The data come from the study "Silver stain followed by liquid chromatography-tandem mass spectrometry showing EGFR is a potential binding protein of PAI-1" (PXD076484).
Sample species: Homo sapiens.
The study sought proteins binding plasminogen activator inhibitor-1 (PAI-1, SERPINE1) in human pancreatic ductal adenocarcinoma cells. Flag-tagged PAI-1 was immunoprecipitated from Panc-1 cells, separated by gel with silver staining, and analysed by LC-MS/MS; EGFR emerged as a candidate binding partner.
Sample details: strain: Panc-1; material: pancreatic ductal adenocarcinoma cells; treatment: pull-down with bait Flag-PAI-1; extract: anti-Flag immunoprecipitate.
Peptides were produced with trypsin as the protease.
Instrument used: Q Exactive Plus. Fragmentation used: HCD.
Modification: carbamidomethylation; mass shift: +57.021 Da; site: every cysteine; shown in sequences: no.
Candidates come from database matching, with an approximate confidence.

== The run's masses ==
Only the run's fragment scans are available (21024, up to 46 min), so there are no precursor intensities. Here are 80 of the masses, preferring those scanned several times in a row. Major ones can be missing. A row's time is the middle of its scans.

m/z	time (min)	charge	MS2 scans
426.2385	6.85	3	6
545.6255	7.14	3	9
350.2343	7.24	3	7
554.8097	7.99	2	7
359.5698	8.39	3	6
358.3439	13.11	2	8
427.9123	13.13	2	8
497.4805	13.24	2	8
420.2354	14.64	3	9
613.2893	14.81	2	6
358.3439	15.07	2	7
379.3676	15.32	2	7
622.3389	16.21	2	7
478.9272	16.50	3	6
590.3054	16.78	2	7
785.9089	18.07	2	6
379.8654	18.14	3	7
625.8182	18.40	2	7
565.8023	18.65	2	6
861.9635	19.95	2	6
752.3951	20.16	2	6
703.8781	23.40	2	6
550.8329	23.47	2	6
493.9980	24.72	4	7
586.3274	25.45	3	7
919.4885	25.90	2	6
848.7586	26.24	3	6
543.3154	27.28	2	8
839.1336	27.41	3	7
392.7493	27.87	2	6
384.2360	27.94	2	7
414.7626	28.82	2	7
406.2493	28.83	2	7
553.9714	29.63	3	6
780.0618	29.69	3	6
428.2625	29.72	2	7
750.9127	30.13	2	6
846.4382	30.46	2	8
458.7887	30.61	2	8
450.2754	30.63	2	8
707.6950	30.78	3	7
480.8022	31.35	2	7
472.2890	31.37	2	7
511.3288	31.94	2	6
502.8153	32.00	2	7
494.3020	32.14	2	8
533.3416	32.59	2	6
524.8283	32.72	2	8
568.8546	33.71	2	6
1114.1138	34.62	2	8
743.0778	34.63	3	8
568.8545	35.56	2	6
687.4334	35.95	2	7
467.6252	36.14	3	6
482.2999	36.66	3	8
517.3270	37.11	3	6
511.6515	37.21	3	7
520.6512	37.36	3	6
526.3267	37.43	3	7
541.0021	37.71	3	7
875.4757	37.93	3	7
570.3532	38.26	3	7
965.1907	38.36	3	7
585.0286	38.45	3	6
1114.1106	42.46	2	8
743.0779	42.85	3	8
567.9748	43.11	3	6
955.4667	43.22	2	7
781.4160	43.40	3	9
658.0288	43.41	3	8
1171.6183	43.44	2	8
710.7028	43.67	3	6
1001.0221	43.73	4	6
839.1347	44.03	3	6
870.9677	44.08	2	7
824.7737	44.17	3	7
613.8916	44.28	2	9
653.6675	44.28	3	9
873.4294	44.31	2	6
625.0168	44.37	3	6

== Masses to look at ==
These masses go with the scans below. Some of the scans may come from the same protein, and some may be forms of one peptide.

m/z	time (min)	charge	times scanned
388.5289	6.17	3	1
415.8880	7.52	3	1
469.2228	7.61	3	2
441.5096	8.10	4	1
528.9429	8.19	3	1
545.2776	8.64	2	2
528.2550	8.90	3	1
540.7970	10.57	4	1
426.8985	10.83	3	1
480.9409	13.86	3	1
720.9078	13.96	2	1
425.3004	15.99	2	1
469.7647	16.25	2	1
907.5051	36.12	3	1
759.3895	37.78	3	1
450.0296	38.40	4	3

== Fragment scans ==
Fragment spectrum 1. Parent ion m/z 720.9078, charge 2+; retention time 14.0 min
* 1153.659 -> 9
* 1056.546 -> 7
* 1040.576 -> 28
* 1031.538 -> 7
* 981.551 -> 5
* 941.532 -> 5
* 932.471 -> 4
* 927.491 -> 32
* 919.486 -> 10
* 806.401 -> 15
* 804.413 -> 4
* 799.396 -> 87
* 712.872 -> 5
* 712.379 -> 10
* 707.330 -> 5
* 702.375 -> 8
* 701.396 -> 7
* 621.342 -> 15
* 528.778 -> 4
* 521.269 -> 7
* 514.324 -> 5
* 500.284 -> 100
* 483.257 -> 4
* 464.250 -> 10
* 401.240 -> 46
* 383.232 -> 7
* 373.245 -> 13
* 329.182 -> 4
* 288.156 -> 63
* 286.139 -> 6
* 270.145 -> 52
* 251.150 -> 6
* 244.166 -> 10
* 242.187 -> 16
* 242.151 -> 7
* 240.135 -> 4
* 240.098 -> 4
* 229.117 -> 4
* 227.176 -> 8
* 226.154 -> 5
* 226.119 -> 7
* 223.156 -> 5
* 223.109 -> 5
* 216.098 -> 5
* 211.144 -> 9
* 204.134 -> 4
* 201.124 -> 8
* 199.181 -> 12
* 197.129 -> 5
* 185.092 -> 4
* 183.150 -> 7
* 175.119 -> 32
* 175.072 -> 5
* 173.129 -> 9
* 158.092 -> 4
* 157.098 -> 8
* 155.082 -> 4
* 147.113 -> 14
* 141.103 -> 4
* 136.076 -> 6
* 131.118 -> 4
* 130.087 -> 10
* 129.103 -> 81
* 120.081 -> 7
Candidates:
#1 SSIIIKPSDPVER: 99%
Source protein: Leucine zipper protein 1 (LUZP1, Q86V48)
Ions assigned: 157.098 [internal-PS-28], 158.092 [y1-17], 173.129 [internal-SI-28], 175.072 [b2], 175.119 [y1], 185.092 [internal-PS], 197.129 [internal-PV], 199.181 [internal-II-28], 201.124 [internal-SI], 226.154 [internal-KP], 227.176 [internal-II], 229.117 [internal-VE], 242.187 [internal-IK], 270.145 [b3-18], 288.156 [b3], 373.245 [a4], 383.232 [b4-18], 401.240 [b4], 464.250 [y8^2], 483.257 [y4-17], 500.284 [y4], 514.324 [b5], 799.396 [y7], 927.491 [y8], 941.532 [b9], 1040.576 [y9], 1153.659 [y10]

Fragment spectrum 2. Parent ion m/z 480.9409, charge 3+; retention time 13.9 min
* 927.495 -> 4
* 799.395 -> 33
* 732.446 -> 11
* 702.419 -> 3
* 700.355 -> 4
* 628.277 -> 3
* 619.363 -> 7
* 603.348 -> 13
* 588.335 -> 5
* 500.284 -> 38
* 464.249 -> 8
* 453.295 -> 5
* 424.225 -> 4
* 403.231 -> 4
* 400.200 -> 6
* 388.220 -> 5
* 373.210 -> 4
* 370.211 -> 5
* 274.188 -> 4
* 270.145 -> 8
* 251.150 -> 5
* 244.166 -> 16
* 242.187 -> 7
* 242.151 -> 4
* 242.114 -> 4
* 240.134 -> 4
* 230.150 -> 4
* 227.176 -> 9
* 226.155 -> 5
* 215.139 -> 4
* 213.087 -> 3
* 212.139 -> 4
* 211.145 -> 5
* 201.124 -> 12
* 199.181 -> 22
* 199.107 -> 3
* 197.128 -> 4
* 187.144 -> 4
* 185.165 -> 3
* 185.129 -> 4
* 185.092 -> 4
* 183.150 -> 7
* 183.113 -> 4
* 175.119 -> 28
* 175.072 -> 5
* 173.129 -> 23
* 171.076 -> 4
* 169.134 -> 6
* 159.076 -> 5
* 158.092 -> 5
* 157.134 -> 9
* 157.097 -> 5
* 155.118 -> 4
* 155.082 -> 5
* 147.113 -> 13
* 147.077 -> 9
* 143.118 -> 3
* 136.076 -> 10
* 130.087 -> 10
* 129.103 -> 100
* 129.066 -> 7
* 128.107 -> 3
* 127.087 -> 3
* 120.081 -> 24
The same neutral mass as scan 1, in a different charge state and at about the same time. Shared peaks include that scan's b2, y1, y4, y7, y8 and y8^2.
Candidates:
#1 SSIIIKPSDPVER: 99%
Source protein: Leucine zipper protein 1 (LUZP1, Q86V48)
Ions assigned: 147.077 [a2], 158.092 [y1-17], 175.072 [b2], 175.119 [y1], 270.145 [b3-18], 400.200 [y7^2], 403.231 [y3], 464.249 [y8^2], 500.284 [y4], 799.395 [y7], 927.495 [y8]

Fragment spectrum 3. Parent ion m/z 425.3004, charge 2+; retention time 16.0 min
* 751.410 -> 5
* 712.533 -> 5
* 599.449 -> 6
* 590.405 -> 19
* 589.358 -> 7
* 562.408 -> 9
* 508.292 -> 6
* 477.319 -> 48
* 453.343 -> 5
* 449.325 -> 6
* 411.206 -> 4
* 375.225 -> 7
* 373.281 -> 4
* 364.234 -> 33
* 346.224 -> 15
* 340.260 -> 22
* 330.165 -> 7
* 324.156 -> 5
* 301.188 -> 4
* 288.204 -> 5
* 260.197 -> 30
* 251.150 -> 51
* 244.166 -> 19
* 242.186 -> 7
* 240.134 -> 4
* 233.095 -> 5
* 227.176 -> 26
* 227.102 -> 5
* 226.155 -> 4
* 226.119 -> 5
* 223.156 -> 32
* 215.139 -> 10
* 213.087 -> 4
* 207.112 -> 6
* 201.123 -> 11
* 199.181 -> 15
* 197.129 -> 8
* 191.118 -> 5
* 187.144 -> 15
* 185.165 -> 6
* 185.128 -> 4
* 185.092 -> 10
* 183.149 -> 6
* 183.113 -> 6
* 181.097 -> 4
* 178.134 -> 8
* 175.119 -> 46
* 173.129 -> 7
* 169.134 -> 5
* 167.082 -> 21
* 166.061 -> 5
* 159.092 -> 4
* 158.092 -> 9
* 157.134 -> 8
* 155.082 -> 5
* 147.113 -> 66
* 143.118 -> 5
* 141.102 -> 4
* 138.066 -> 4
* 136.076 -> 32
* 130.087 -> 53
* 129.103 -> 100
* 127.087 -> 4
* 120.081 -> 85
Candidates:
#1 HLILLIK: 99%
Source protein: E3 ubiquitin-protein ligase UBR4 (UBR4, Q5T4S7)
Ions assigned: 129.103 [y1-18], 130.087 [y1-17], 147.113 [y1], 223.156 [a2], 242.186 [y2-18], 251.150 [b2], 260.197 [y2], 340.260 [internal-LIL], 346.224 [b3-18], 364.234 [b3], 373.281 [y3], 449.325 [a4], 453.343 [internal-LILL], 477.319 [b4], 562.408 [a5], 590.405 [b5], 599.449 [y5], 712.533 [y6]

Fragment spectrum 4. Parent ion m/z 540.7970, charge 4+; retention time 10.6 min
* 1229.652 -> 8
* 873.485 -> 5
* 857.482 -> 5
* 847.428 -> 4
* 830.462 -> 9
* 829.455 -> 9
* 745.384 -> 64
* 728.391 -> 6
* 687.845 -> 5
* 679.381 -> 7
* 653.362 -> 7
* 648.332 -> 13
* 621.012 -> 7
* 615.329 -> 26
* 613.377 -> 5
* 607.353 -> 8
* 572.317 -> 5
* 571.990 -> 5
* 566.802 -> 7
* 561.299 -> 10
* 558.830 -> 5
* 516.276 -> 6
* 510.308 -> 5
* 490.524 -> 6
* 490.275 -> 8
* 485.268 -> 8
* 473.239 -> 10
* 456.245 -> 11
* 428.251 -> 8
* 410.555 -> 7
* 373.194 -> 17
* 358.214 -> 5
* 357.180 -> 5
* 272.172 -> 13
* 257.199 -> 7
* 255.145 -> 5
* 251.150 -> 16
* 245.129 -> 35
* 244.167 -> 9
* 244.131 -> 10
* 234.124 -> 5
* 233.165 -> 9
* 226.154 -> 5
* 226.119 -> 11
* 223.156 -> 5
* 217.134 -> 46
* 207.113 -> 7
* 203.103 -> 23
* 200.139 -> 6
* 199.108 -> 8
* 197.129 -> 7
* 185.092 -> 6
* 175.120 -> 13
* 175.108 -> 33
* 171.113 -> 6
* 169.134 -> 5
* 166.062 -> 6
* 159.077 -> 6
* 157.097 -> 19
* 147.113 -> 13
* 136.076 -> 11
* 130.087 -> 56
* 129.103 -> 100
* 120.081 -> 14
Candidates:
#1 TTPFIDKKPTSAKPSSTTPR: 99%
Source protein: Microtubule-associated protein 4 (MAP4, P27816)
Ions assigned: 120.081 [Imm-F], 175.108 [a2], 175.120 [y1], 185.092 [b2-18], 203.103 [b2], 255.145 [y2-17], 272.172 [y2], 357.180 [internal-PTSA], 358.214 [internal-PFI], 373.194 [y7^2], 410.555 [y12^3], 473.239 [internal-PFID], 490.275 [y18^4], 490.524 [y18^4 isotope], 516.276 [y10^2], 561.299 [y5], 566.802 [y11^2], 571.990 [y16^3], 615.329 [y12^2], 621.012 [y17^3], 648.332 [y6], 653.362 [y18^3], 679.381 [y13^2], 745.384 [y7], 857.482 [y16^2], 873.485 [y8], 1229.652 [y12]

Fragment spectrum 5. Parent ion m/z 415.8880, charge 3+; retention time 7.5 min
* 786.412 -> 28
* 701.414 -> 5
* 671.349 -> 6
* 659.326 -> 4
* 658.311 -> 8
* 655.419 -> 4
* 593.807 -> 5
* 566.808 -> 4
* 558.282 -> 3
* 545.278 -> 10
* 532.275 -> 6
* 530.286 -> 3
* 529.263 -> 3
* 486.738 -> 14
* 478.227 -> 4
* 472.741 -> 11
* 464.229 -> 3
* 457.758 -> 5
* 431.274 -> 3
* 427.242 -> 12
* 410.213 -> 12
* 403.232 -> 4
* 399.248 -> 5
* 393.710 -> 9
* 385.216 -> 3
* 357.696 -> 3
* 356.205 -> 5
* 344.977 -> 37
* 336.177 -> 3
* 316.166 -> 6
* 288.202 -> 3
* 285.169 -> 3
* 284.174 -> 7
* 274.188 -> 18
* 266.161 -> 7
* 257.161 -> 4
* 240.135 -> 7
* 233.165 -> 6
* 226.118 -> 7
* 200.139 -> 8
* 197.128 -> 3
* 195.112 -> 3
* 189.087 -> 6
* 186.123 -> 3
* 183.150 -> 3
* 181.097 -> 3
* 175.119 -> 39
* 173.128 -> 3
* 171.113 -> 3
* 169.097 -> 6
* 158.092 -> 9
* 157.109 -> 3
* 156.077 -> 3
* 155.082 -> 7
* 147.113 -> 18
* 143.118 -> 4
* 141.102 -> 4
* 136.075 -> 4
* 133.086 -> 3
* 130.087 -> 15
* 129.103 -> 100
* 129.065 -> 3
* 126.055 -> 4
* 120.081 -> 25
Candidates:
#1 RGAAAMREEVR: 99%
Source protein: E3 ubiquitin-protein ligase UBR4 (UBR4, Q5T4S7)
Ions assigned: 157.109 [y1-18], 158.092 [y1-17], 175.119 [y1], 257.161 [y2-17], 274.188 [y2], 285.169 [b3], 336.177 [y5-17^2], 356.205 [b4], 357.696 [b7^2], 385.216 [y3-18], 399.248 [a5], 403.232 [y3], 410.213 [y6^2], 427.242 [b5], 472.741 [y8-17^2], 478.227 [b9-17^2], 486.738 [b9^2], 530.286 [a6], 532.275 [y4], 545.278 [y10^2], 558.282 [b6], 671.349 [y5-17]

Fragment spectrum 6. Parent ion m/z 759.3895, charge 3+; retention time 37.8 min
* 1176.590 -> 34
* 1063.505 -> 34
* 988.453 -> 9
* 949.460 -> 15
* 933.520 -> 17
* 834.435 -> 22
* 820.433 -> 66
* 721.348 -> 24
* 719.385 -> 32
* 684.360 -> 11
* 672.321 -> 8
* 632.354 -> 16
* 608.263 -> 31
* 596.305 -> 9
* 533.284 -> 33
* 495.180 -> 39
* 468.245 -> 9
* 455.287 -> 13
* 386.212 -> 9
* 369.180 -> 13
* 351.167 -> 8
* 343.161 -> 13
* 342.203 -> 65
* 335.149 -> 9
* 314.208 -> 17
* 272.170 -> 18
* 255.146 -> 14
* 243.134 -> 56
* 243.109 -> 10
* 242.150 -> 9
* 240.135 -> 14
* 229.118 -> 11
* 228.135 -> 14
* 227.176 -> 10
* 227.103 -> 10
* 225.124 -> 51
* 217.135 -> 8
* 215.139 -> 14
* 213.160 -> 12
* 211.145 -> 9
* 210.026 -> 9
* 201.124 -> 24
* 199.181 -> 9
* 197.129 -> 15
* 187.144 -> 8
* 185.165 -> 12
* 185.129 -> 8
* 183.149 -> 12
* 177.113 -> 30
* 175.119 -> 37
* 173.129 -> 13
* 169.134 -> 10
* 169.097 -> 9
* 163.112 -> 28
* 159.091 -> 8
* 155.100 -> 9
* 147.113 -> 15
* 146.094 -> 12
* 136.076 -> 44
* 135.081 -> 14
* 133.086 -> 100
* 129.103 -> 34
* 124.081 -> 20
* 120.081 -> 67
Candidates:
#1 (pyro)-QKEVQMNFLNQLTSVFNPR: 99%
Source protein: E3 ubiquitin-protein ligase UBR4 (UBR4, Q5T4S7)
Ions assigned: 120.081 [Imm-F], 175.119 [y1], 240.135 [b2], 255.146 [y2-17], 272.170 [y2], 351.167 [b3-18], 369.180 [b3], 386.212 [y3], 468.245 [b4], 533.284 [y4], 596.305 [b5], 632.354 [y5], 672.321 [b11^2], 719.385 [y6], 820.433 [y7], 933.520 [y8], 988.453 [b8]

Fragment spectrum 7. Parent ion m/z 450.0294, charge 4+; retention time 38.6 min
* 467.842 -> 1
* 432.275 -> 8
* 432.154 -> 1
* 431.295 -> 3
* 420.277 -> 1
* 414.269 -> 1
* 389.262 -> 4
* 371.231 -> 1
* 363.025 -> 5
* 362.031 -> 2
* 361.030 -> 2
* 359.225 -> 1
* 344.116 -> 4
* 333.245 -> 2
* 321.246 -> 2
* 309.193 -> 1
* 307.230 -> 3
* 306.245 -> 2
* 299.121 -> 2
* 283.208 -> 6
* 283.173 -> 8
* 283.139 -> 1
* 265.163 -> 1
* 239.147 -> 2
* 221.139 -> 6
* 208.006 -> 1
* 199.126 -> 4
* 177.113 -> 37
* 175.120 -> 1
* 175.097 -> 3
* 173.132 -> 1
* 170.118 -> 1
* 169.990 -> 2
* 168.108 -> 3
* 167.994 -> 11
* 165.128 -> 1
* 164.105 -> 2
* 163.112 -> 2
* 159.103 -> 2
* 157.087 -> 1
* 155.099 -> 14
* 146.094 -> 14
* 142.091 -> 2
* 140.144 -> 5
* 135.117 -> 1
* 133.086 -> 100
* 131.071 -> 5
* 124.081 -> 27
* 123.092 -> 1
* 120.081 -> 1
Candidates: no confident match

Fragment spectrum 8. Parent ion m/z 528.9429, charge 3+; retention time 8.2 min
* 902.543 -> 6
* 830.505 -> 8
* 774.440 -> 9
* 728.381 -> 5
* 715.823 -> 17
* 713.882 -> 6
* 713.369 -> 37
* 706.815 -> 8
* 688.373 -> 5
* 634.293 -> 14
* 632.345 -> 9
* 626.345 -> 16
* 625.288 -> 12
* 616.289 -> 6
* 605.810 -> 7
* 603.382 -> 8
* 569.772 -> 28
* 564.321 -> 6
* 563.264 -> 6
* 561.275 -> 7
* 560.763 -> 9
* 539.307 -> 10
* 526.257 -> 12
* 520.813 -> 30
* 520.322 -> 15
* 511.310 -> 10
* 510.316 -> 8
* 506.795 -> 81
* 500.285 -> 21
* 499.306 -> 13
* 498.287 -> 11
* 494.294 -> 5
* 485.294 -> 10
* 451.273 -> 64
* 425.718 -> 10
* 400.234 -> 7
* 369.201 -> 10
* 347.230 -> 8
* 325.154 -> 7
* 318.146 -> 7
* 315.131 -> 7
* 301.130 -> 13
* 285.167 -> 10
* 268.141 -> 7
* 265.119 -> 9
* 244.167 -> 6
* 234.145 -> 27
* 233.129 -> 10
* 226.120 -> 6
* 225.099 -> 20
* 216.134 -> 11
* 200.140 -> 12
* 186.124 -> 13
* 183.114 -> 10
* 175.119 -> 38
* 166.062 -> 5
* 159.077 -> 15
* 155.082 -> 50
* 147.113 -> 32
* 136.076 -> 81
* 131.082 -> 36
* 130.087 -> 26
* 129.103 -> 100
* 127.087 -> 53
Candidates:
#1 SAYHSHKDQALLSK: 99%
Source protein: E3 ubiquitin-protein ligase UBR4 (UBR4, Q5T4S7)
Ions assigned: 129.103 [y1-18], 130.087 [y1-17], 131.082 [a2], 136.076 [Imm-Y], 147.113 [y1], 159.077 [b2], 216.134 [y2-18], 234.145 [y2], 315.131 [internal-DQA], 347.230 [y3], 563.264 [b10^2], 632.345 [y11^2], 713.882 [y12^2], 774.440 [y7], 902.543 [y8]
Apparently also in the isolation window: GPYESGSGHSSGLGHR, 3+, precursor 528.91. Ions: 155.082 [b2], 175.119 [y1], 318.146 [b3], 369.201 [y3], 539.307 [y5], 713.369 [y7]

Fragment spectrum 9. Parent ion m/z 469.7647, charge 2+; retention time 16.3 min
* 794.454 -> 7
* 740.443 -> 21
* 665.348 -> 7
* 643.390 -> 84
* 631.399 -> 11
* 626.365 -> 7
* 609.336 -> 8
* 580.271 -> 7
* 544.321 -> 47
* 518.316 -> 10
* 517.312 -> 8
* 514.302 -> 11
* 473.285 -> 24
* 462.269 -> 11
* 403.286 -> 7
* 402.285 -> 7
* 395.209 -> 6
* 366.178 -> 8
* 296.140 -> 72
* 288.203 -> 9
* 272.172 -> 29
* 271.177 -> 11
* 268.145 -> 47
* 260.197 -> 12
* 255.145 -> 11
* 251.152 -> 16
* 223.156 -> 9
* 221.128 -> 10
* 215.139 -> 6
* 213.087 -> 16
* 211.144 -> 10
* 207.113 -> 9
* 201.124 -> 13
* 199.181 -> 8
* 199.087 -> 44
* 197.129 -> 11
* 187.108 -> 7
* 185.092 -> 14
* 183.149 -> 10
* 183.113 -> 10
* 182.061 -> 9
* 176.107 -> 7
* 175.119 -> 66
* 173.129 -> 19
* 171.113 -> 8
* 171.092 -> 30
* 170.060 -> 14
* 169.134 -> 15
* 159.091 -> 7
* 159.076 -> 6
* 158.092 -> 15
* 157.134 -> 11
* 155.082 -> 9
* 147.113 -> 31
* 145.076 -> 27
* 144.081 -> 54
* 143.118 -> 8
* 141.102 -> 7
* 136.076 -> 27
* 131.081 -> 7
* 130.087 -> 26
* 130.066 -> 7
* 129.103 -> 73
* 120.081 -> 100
Candidates: none found

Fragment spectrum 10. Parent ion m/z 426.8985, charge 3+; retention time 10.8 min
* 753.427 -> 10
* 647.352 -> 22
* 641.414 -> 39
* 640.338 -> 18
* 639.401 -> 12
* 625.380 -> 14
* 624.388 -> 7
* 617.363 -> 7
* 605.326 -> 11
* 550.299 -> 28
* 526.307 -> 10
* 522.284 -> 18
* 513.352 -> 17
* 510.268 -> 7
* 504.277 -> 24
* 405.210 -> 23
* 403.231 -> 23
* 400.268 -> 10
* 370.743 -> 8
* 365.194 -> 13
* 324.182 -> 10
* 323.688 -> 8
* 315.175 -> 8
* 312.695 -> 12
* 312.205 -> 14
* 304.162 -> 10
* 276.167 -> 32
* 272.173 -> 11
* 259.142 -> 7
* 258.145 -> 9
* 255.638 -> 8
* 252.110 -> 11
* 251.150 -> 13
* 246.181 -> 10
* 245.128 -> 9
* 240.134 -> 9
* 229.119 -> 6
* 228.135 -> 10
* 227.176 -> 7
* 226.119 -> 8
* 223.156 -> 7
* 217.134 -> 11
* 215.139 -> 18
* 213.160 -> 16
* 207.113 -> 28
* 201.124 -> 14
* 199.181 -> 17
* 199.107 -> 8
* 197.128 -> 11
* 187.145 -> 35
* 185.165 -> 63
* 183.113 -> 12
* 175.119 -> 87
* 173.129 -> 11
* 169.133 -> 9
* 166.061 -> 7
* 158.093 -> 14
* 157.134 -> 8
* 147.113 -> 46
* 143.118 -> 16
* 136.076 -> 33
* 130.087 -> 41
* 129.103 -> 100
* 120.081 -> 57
Candidates:
#1 VLQYLQQETR isolated at M+1: 75%
#2 VLQYLQQ(deam)ETR: 5%
#3 VLQYLQ(deam)QETR: 5%
Source protein: Isoform PDE2A1 of cGMP-dependent 3',5'-cyclic phosphodiesterase (PDE2A, O00408-2) (or a close relative)
Ions assigned for the first candidate: 136.076 [Imm-Y], 158.093 [y1-17], 175.119 [y1], 185.165 [a2], 213.160 [b2], 259.142 [y2-17], 276.167 [y2], 405.210 [y3], 504.277 [b4], 617.363 [b5]

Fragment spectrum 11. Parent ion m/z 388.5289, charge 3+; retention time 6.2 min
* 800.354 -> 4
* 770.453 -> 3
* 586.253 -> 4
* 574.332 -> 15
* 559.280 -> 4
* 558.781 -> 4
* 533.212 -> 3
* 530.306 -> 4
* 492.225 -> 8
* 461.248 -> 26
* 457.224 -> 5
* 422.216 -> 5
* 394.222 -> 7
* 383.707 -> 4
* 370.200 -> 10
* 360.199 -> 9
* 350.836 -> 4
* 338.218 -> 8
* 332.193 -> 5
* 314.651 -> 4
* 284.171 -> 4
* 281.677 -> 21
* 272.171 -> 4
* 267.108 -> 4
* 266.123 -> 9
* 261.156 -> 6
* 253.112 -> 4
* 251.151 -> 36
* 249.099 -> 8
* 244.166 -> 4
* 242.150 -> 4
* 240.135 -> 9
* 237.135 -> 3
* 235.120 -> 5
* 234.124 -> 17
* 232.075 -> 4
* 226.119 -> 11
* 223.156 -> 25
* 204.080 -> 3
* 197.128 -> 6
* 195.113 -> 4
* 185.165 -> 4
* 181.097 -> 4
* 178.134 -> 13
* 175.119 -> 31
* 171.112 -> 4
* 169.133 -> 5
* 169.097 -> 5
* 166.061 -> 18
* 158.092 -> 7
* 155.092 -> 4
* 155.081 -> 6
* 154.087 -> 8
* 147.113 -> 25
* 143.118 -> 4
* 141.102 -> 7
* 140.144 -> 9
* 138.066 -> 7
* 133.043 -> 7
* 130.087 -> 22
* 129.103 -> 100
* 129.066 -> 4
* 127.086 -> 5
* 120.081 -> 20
Candidates:
#1 LHIGNHCANK: 99%
Source protein: Eukaryotic translation initiation factor 2-alpha kinase 3 (EIF2AK3, Q9NZJ5)
Ions assigned: 129.103 [y1-18], 130.087 [y1-17], 133.043 [Imm-C(cam)], 147.113 [y1], 223.156 [a2], 251.151 [b2], 261.156 [y2], 332.193 [y3], 350.836 [y9^3], 422.216 [internal-HIGN], 457.224 [y8^2], 492.225 [y4], 800.354 [y7]

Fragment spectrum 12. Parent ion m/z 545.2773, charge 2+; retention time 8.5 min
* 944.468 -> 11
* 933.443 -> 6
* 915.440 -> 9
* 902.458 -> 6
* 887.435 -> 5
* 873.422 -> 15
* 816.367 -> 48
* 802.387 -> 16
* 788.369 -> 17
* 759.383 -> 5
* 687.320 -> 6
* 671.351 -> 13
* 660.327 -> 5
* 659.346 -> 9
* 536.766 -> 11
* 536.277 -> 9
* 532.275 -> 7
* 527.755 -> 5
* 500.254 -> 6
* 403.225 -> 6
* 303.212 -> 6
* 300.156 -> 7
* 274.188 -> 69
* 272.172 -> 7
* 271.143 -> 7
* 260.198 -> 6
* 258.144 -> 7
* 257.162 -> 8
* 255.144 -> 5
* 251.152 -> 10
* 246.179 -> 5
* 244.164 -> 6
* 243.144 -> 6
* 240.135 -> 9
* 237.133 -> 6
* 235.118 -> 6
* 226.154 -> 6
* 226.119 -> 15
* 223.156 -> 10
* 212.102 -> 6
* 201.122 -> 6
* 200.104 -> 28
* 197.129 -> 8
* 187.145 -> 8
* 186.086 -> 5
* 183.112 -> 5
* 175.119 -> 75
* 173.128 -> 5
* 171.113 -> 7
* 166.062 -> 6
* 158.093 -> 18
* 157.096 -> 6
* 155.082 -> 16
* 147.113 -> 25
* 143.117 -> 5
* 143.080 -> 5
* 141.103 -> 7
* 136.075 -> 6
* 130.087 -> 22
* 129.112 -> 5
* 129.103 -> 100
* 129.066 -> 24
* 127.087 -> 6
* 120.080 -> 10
Relative to scan 5, this peptide measures about 156.10 Da lighter. The peaks in common include that scan's y1, y2, y3 and y4. Moved by the same mass: that scan's b3 to 129.066 (b2 here), b4 to 200.104 (b3 here), b5 to 271.143 (b4 here).
Candidates:
#1 GAAAMREEVR: 99%
Source protein: E3 ubiquitin-protein ligase UBR4 (UBR4, Q5T4S7)
Ions assigned: 129.066 [b2], 143.080 [internal-AA], 158.093 [y1-17], 175.119 [y1], 200.104 [b3], 243.144 [a4], 257.162 [y2-17], 271.143 [b4], 274.188 [y2], 403.225 [y3], 532.275 [y4], 536.277 [prec-18^2], 536.766 [prec-17^2], 671.351 [y5-17], 687.320 [b7], 788.369 [a8], 802.387 [y6-17], 816.367 [b8], 873.422 [y7-17], 915.440 [b9], 944.468 [y8-17]

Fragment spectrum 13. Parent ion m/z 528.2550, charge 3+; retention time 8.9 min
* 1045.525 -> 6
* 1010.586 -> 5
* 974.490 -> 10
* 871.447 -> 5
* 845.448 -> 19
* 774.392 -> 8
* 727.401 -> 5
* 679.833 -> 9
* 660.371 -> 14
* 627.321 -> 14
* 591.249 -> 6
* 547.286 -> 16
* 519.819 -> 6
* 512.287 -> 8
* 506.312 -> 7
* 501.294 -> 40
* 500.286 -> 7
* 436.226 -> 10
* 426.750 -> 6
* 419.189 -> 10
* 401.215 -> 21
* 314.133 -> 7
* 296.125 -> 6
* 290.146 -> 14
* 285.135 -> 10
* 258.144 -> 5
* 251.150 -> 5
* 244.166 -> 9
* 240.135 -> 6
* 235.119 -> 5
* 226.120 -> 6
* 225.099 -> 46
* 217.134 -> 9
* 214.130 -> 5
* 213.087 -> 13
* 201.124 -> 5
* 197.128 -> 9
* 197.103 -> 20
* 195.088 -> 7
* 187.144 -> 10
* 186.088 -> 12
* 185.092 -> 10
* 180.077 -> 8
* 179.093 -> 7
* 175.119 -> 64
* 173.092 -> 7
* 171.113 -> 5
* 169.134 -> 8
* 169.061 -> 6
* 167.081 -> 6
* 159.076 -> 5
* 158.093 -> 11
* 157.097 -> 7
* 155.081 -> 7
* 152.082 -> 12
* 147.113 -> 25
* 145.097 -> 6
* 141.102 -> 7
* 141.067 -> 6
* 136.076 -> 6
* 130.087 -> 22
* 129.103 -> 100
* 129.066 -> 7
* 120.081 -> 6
Candidates:
#1 HSPDTAEGQLKEDR: 99%
Source protein: Rapamycin-insensitive companion of mTOR (RICTOR, Q6R327)
Ions assigned: 158.093 [y1-17], 175.119 [y1], 197.103 [a2], 225.099 [b2], 290.146 [y2], 296.125 [internal-PDT-18], 314.133 [internal-PDT], 419.189 [y3], 547.286 [y4], 591.249 [b6-18], 660.371 [y5], 679.833 [y12^2], 845.448 [y7], 974.490 [y8], 1045.525 [y9]

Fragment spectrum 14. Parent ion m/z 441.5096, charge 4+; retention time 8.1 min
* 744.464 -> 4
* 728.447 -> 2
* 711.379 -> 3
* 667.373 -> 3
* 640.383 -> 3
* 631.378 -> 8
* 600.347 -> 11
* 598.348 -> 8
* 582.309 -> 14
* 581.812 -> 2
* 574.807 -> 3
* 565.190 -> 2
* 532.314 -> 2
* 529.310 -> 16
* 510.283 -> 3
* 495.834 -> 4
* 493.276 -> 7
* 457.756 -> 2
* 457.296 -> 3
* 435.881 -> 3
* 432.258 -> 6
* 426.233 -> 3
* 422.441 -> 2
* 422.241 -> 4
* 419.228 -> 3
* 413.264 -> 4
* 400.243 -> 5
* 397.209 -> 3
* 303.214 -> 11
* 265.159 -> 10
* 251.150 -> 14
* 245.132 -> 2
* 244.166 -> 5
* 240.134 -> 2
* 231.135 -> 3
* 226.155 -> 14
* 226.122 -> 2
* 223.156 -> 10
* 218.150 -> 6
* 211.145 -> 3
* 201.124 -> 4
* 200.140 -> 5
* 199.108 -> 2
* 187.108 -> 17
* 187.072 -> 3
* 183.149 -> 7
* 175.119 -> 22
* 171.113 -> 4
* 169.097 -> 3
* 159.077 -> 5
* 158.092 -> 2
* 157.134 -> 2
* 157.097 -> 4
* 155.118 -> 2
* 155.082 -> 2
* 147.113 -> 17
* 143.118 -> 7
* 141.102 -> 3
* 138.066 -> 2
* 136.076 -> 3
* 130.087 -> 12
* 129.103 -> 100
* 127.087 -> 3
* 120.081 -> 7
Candidates:
#1 DVKPKPIADAKAPEKR: 99%
Source protein: Microtubule-associated protein 4 (MAP4, P27816)
Ions assigned: 158.092 [y1-17], 175.119 [y1], 187.108 [a2], 265.159 [y4^2], 303.214 [y2], 397.209 [internal-PIAD], 400.243 [y7^2], 422.241 [b4-18], 426.233 [internal-KAPE], 432.258 [y3], 457.756 [y8^2], 493.276 [y9^2], 529.310 [y4], 598.348 [y11^2], 600.347 [y5], 728.447 [y6]

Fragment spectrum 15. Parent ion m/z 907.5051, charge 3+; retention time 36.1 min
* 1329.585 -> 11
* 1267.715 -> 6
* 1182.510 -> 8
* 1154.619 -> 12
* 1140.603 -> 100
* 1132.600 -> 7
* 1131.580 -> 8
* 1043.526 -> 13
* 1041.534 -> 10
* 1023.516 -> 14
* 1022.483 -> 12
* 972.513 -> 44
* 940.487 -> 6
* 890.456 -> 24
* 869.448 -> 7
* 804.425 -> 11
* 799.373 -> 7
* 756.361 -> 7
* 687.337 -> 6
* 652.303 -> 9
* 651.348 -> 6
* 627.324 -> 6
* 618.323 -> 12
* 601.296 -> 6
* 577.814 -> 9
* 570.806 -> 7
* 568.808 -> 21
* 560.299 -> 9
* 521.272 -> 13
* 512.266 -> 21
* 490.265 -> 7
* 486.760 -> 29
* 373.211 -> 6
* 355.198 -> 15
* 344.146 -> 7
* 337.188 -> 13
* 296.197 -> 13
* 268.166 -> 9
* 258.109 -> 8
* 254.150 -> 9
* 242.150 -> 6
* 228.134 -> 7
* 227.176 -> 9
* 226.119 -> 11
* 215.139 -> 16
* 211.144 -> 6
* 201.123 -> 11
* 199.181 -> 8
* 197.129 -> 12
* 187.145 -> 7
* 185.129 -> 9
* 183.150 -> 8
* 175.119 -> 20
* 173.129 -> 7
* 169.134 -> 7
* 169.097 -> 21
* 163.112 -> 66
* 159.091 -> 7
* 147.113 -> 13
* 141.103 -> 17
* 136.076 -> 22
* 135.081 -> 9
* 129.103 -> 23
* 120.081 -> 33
Candidates:
#1 NKNAAQELATLLLSLPAPASVQQQSK: 99%
Source protein: E3 ubiquitin-protein ligase UBR4 (UBR4, Q5T4S7)
Ions assigned: 129.103 [y1-18], 141.103 [internal-PA-28], 147.113 [y1], 169.097 [internal-PA], 173.129 [internal-LS-28], 183.150 [internal-LP-28], 185.129 [internal-LA], 187.145 [internal-TL-28], 197.129 [internal-TL-18], 199.181 [internal-LL-28], 201.123 [internal-LS], 211.144 [internal-LP], 215.139 [internal-TL], 226.119 [b2-17], 227.176 [internal-LL], 228.134 [internal-VQ], 258.109 [internal-QE], 337.188 [internal-PAPA], 355.198 [internal-PASV], 486.760 [y9^2], 490.265 [y4], 512.266 [b10-18^2], 521.272 [b10^2], 568.808 [b11-18^2], 570.806 [y11^2], 577.814 [b11^2], 601.296 [y5-17], 618.323 [y5], 627.324 [b6], 756.361 [b7], 804.425 [y7], 869.448 [b8], 940.487 [b9], 972.513 [y9], 1023.516 [b10-18], 1041.534 [b10], 1140.603 [y11], 1154.619 [b11], 1267.715 [b12]

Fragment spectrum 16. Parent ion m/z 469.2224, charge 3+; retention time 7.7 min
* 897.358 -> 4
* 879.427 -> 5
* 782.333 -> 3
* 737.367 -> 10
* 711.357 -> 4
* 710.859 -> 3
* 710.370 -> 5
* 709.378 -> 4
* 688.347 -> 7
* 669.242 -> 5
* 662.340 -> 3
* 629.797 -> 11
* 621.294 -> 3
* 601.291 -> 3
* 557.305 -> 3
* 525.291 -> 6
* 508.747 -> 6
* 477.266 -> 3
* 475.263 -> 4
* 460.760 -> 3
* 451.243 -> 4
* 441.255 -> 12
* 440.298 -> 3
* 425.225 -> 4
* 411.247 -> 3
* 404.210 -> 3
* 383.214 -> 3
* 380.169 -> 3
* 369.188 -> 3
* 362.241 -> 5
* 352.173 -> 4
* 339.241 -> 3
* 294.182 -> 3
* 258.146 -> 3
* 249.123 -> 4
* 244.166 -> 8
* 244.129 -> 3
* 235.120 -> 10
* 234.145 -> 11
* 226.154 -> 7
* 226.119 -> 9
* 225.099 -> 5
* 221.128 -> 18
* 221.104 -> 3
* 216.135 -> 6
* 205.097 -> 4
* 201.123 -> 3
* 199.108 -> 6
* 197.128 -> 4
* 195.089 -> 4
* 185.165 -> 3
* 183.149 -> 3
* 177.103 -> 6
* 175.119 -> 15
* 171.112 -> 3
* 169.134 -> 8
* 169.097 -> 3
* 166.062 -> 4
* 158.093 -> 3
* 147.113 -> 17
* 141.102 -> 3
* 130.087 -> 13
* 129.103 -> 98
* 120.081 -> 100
Candidates:
#1 FGGQHCEIDKSK: 99%
Source protein: Urokinase-type plasminogen activator (PLAU, P00749)
Ions assigned: 120.081 [Imm-F], 129.103 [y1-18], 130.087 [y1-17], 147.113 [y1], 177.103 [a2], 205.097 [b2], 216.135 [y2-18], 234.145 [y2], 362.241 [y3], 380.169 [internal-GGQH], 477.266 [y4], 508.747 [y8^2], 601.291 [y10^2], 629.797 [y11^2], 879.427 [y7]

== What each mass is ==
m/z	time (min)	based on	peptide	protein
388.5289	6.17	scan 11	LHIGNHCANK	EIF2AK3
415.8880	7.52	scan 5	RGAAAMREEVR	UBR4
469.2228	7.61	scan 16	FGGQHCEIDKSK	PLAU
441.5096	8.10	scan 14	DVKPKPIADAKAPEKR	MAP4
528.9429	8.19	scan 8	SAYHSHKDQALLSK	UBR4
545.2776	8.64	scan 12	GAAAMREEVR	UBR4
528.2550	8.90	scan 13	HSPDTAEGQLKEDR	RICTOR
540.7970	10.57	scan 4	TTPFIDKKPTSAKPSSTTPR	MAP4
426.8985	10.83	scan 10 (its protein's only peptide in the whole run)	VLQYLQQETR isolated at M+1 (uncertain)	PDE2A (or a close relative) (rests on one peptide)
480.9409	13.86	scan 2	SSIIIKPSDPVER	LUZP1
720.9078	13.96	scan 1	SSIIIKPSDPVER	LUZP1
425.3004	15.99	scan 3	HLILLIK	UBR4
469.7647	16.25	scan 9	unknown	-
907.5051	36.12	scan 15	NKNAAQELATLLLSLPAPASVQQQSK	UBR4
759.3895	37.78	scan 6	(pyro)-QKEVQMNFLNQLTSVFNPR	UBR4
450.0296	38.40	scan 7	unknown	-

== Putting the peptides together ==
- Scans 3, 5, 6, 8, 12 and 15: 6 peptides of E3 ubiquitin-protein ligase UBR4 (UBR4, Q5T4S7). These scans cover residues 128-134, 186-204, 2501-2526, 2537-2550 and 3916-3926 of its 5183 residues.
- Scans 4 and 14: 2 peptides of Microtubule-associated protein 4 (MAP4, P27816). These scans cover residues 770-785 and 900-919 of its 1152 residues.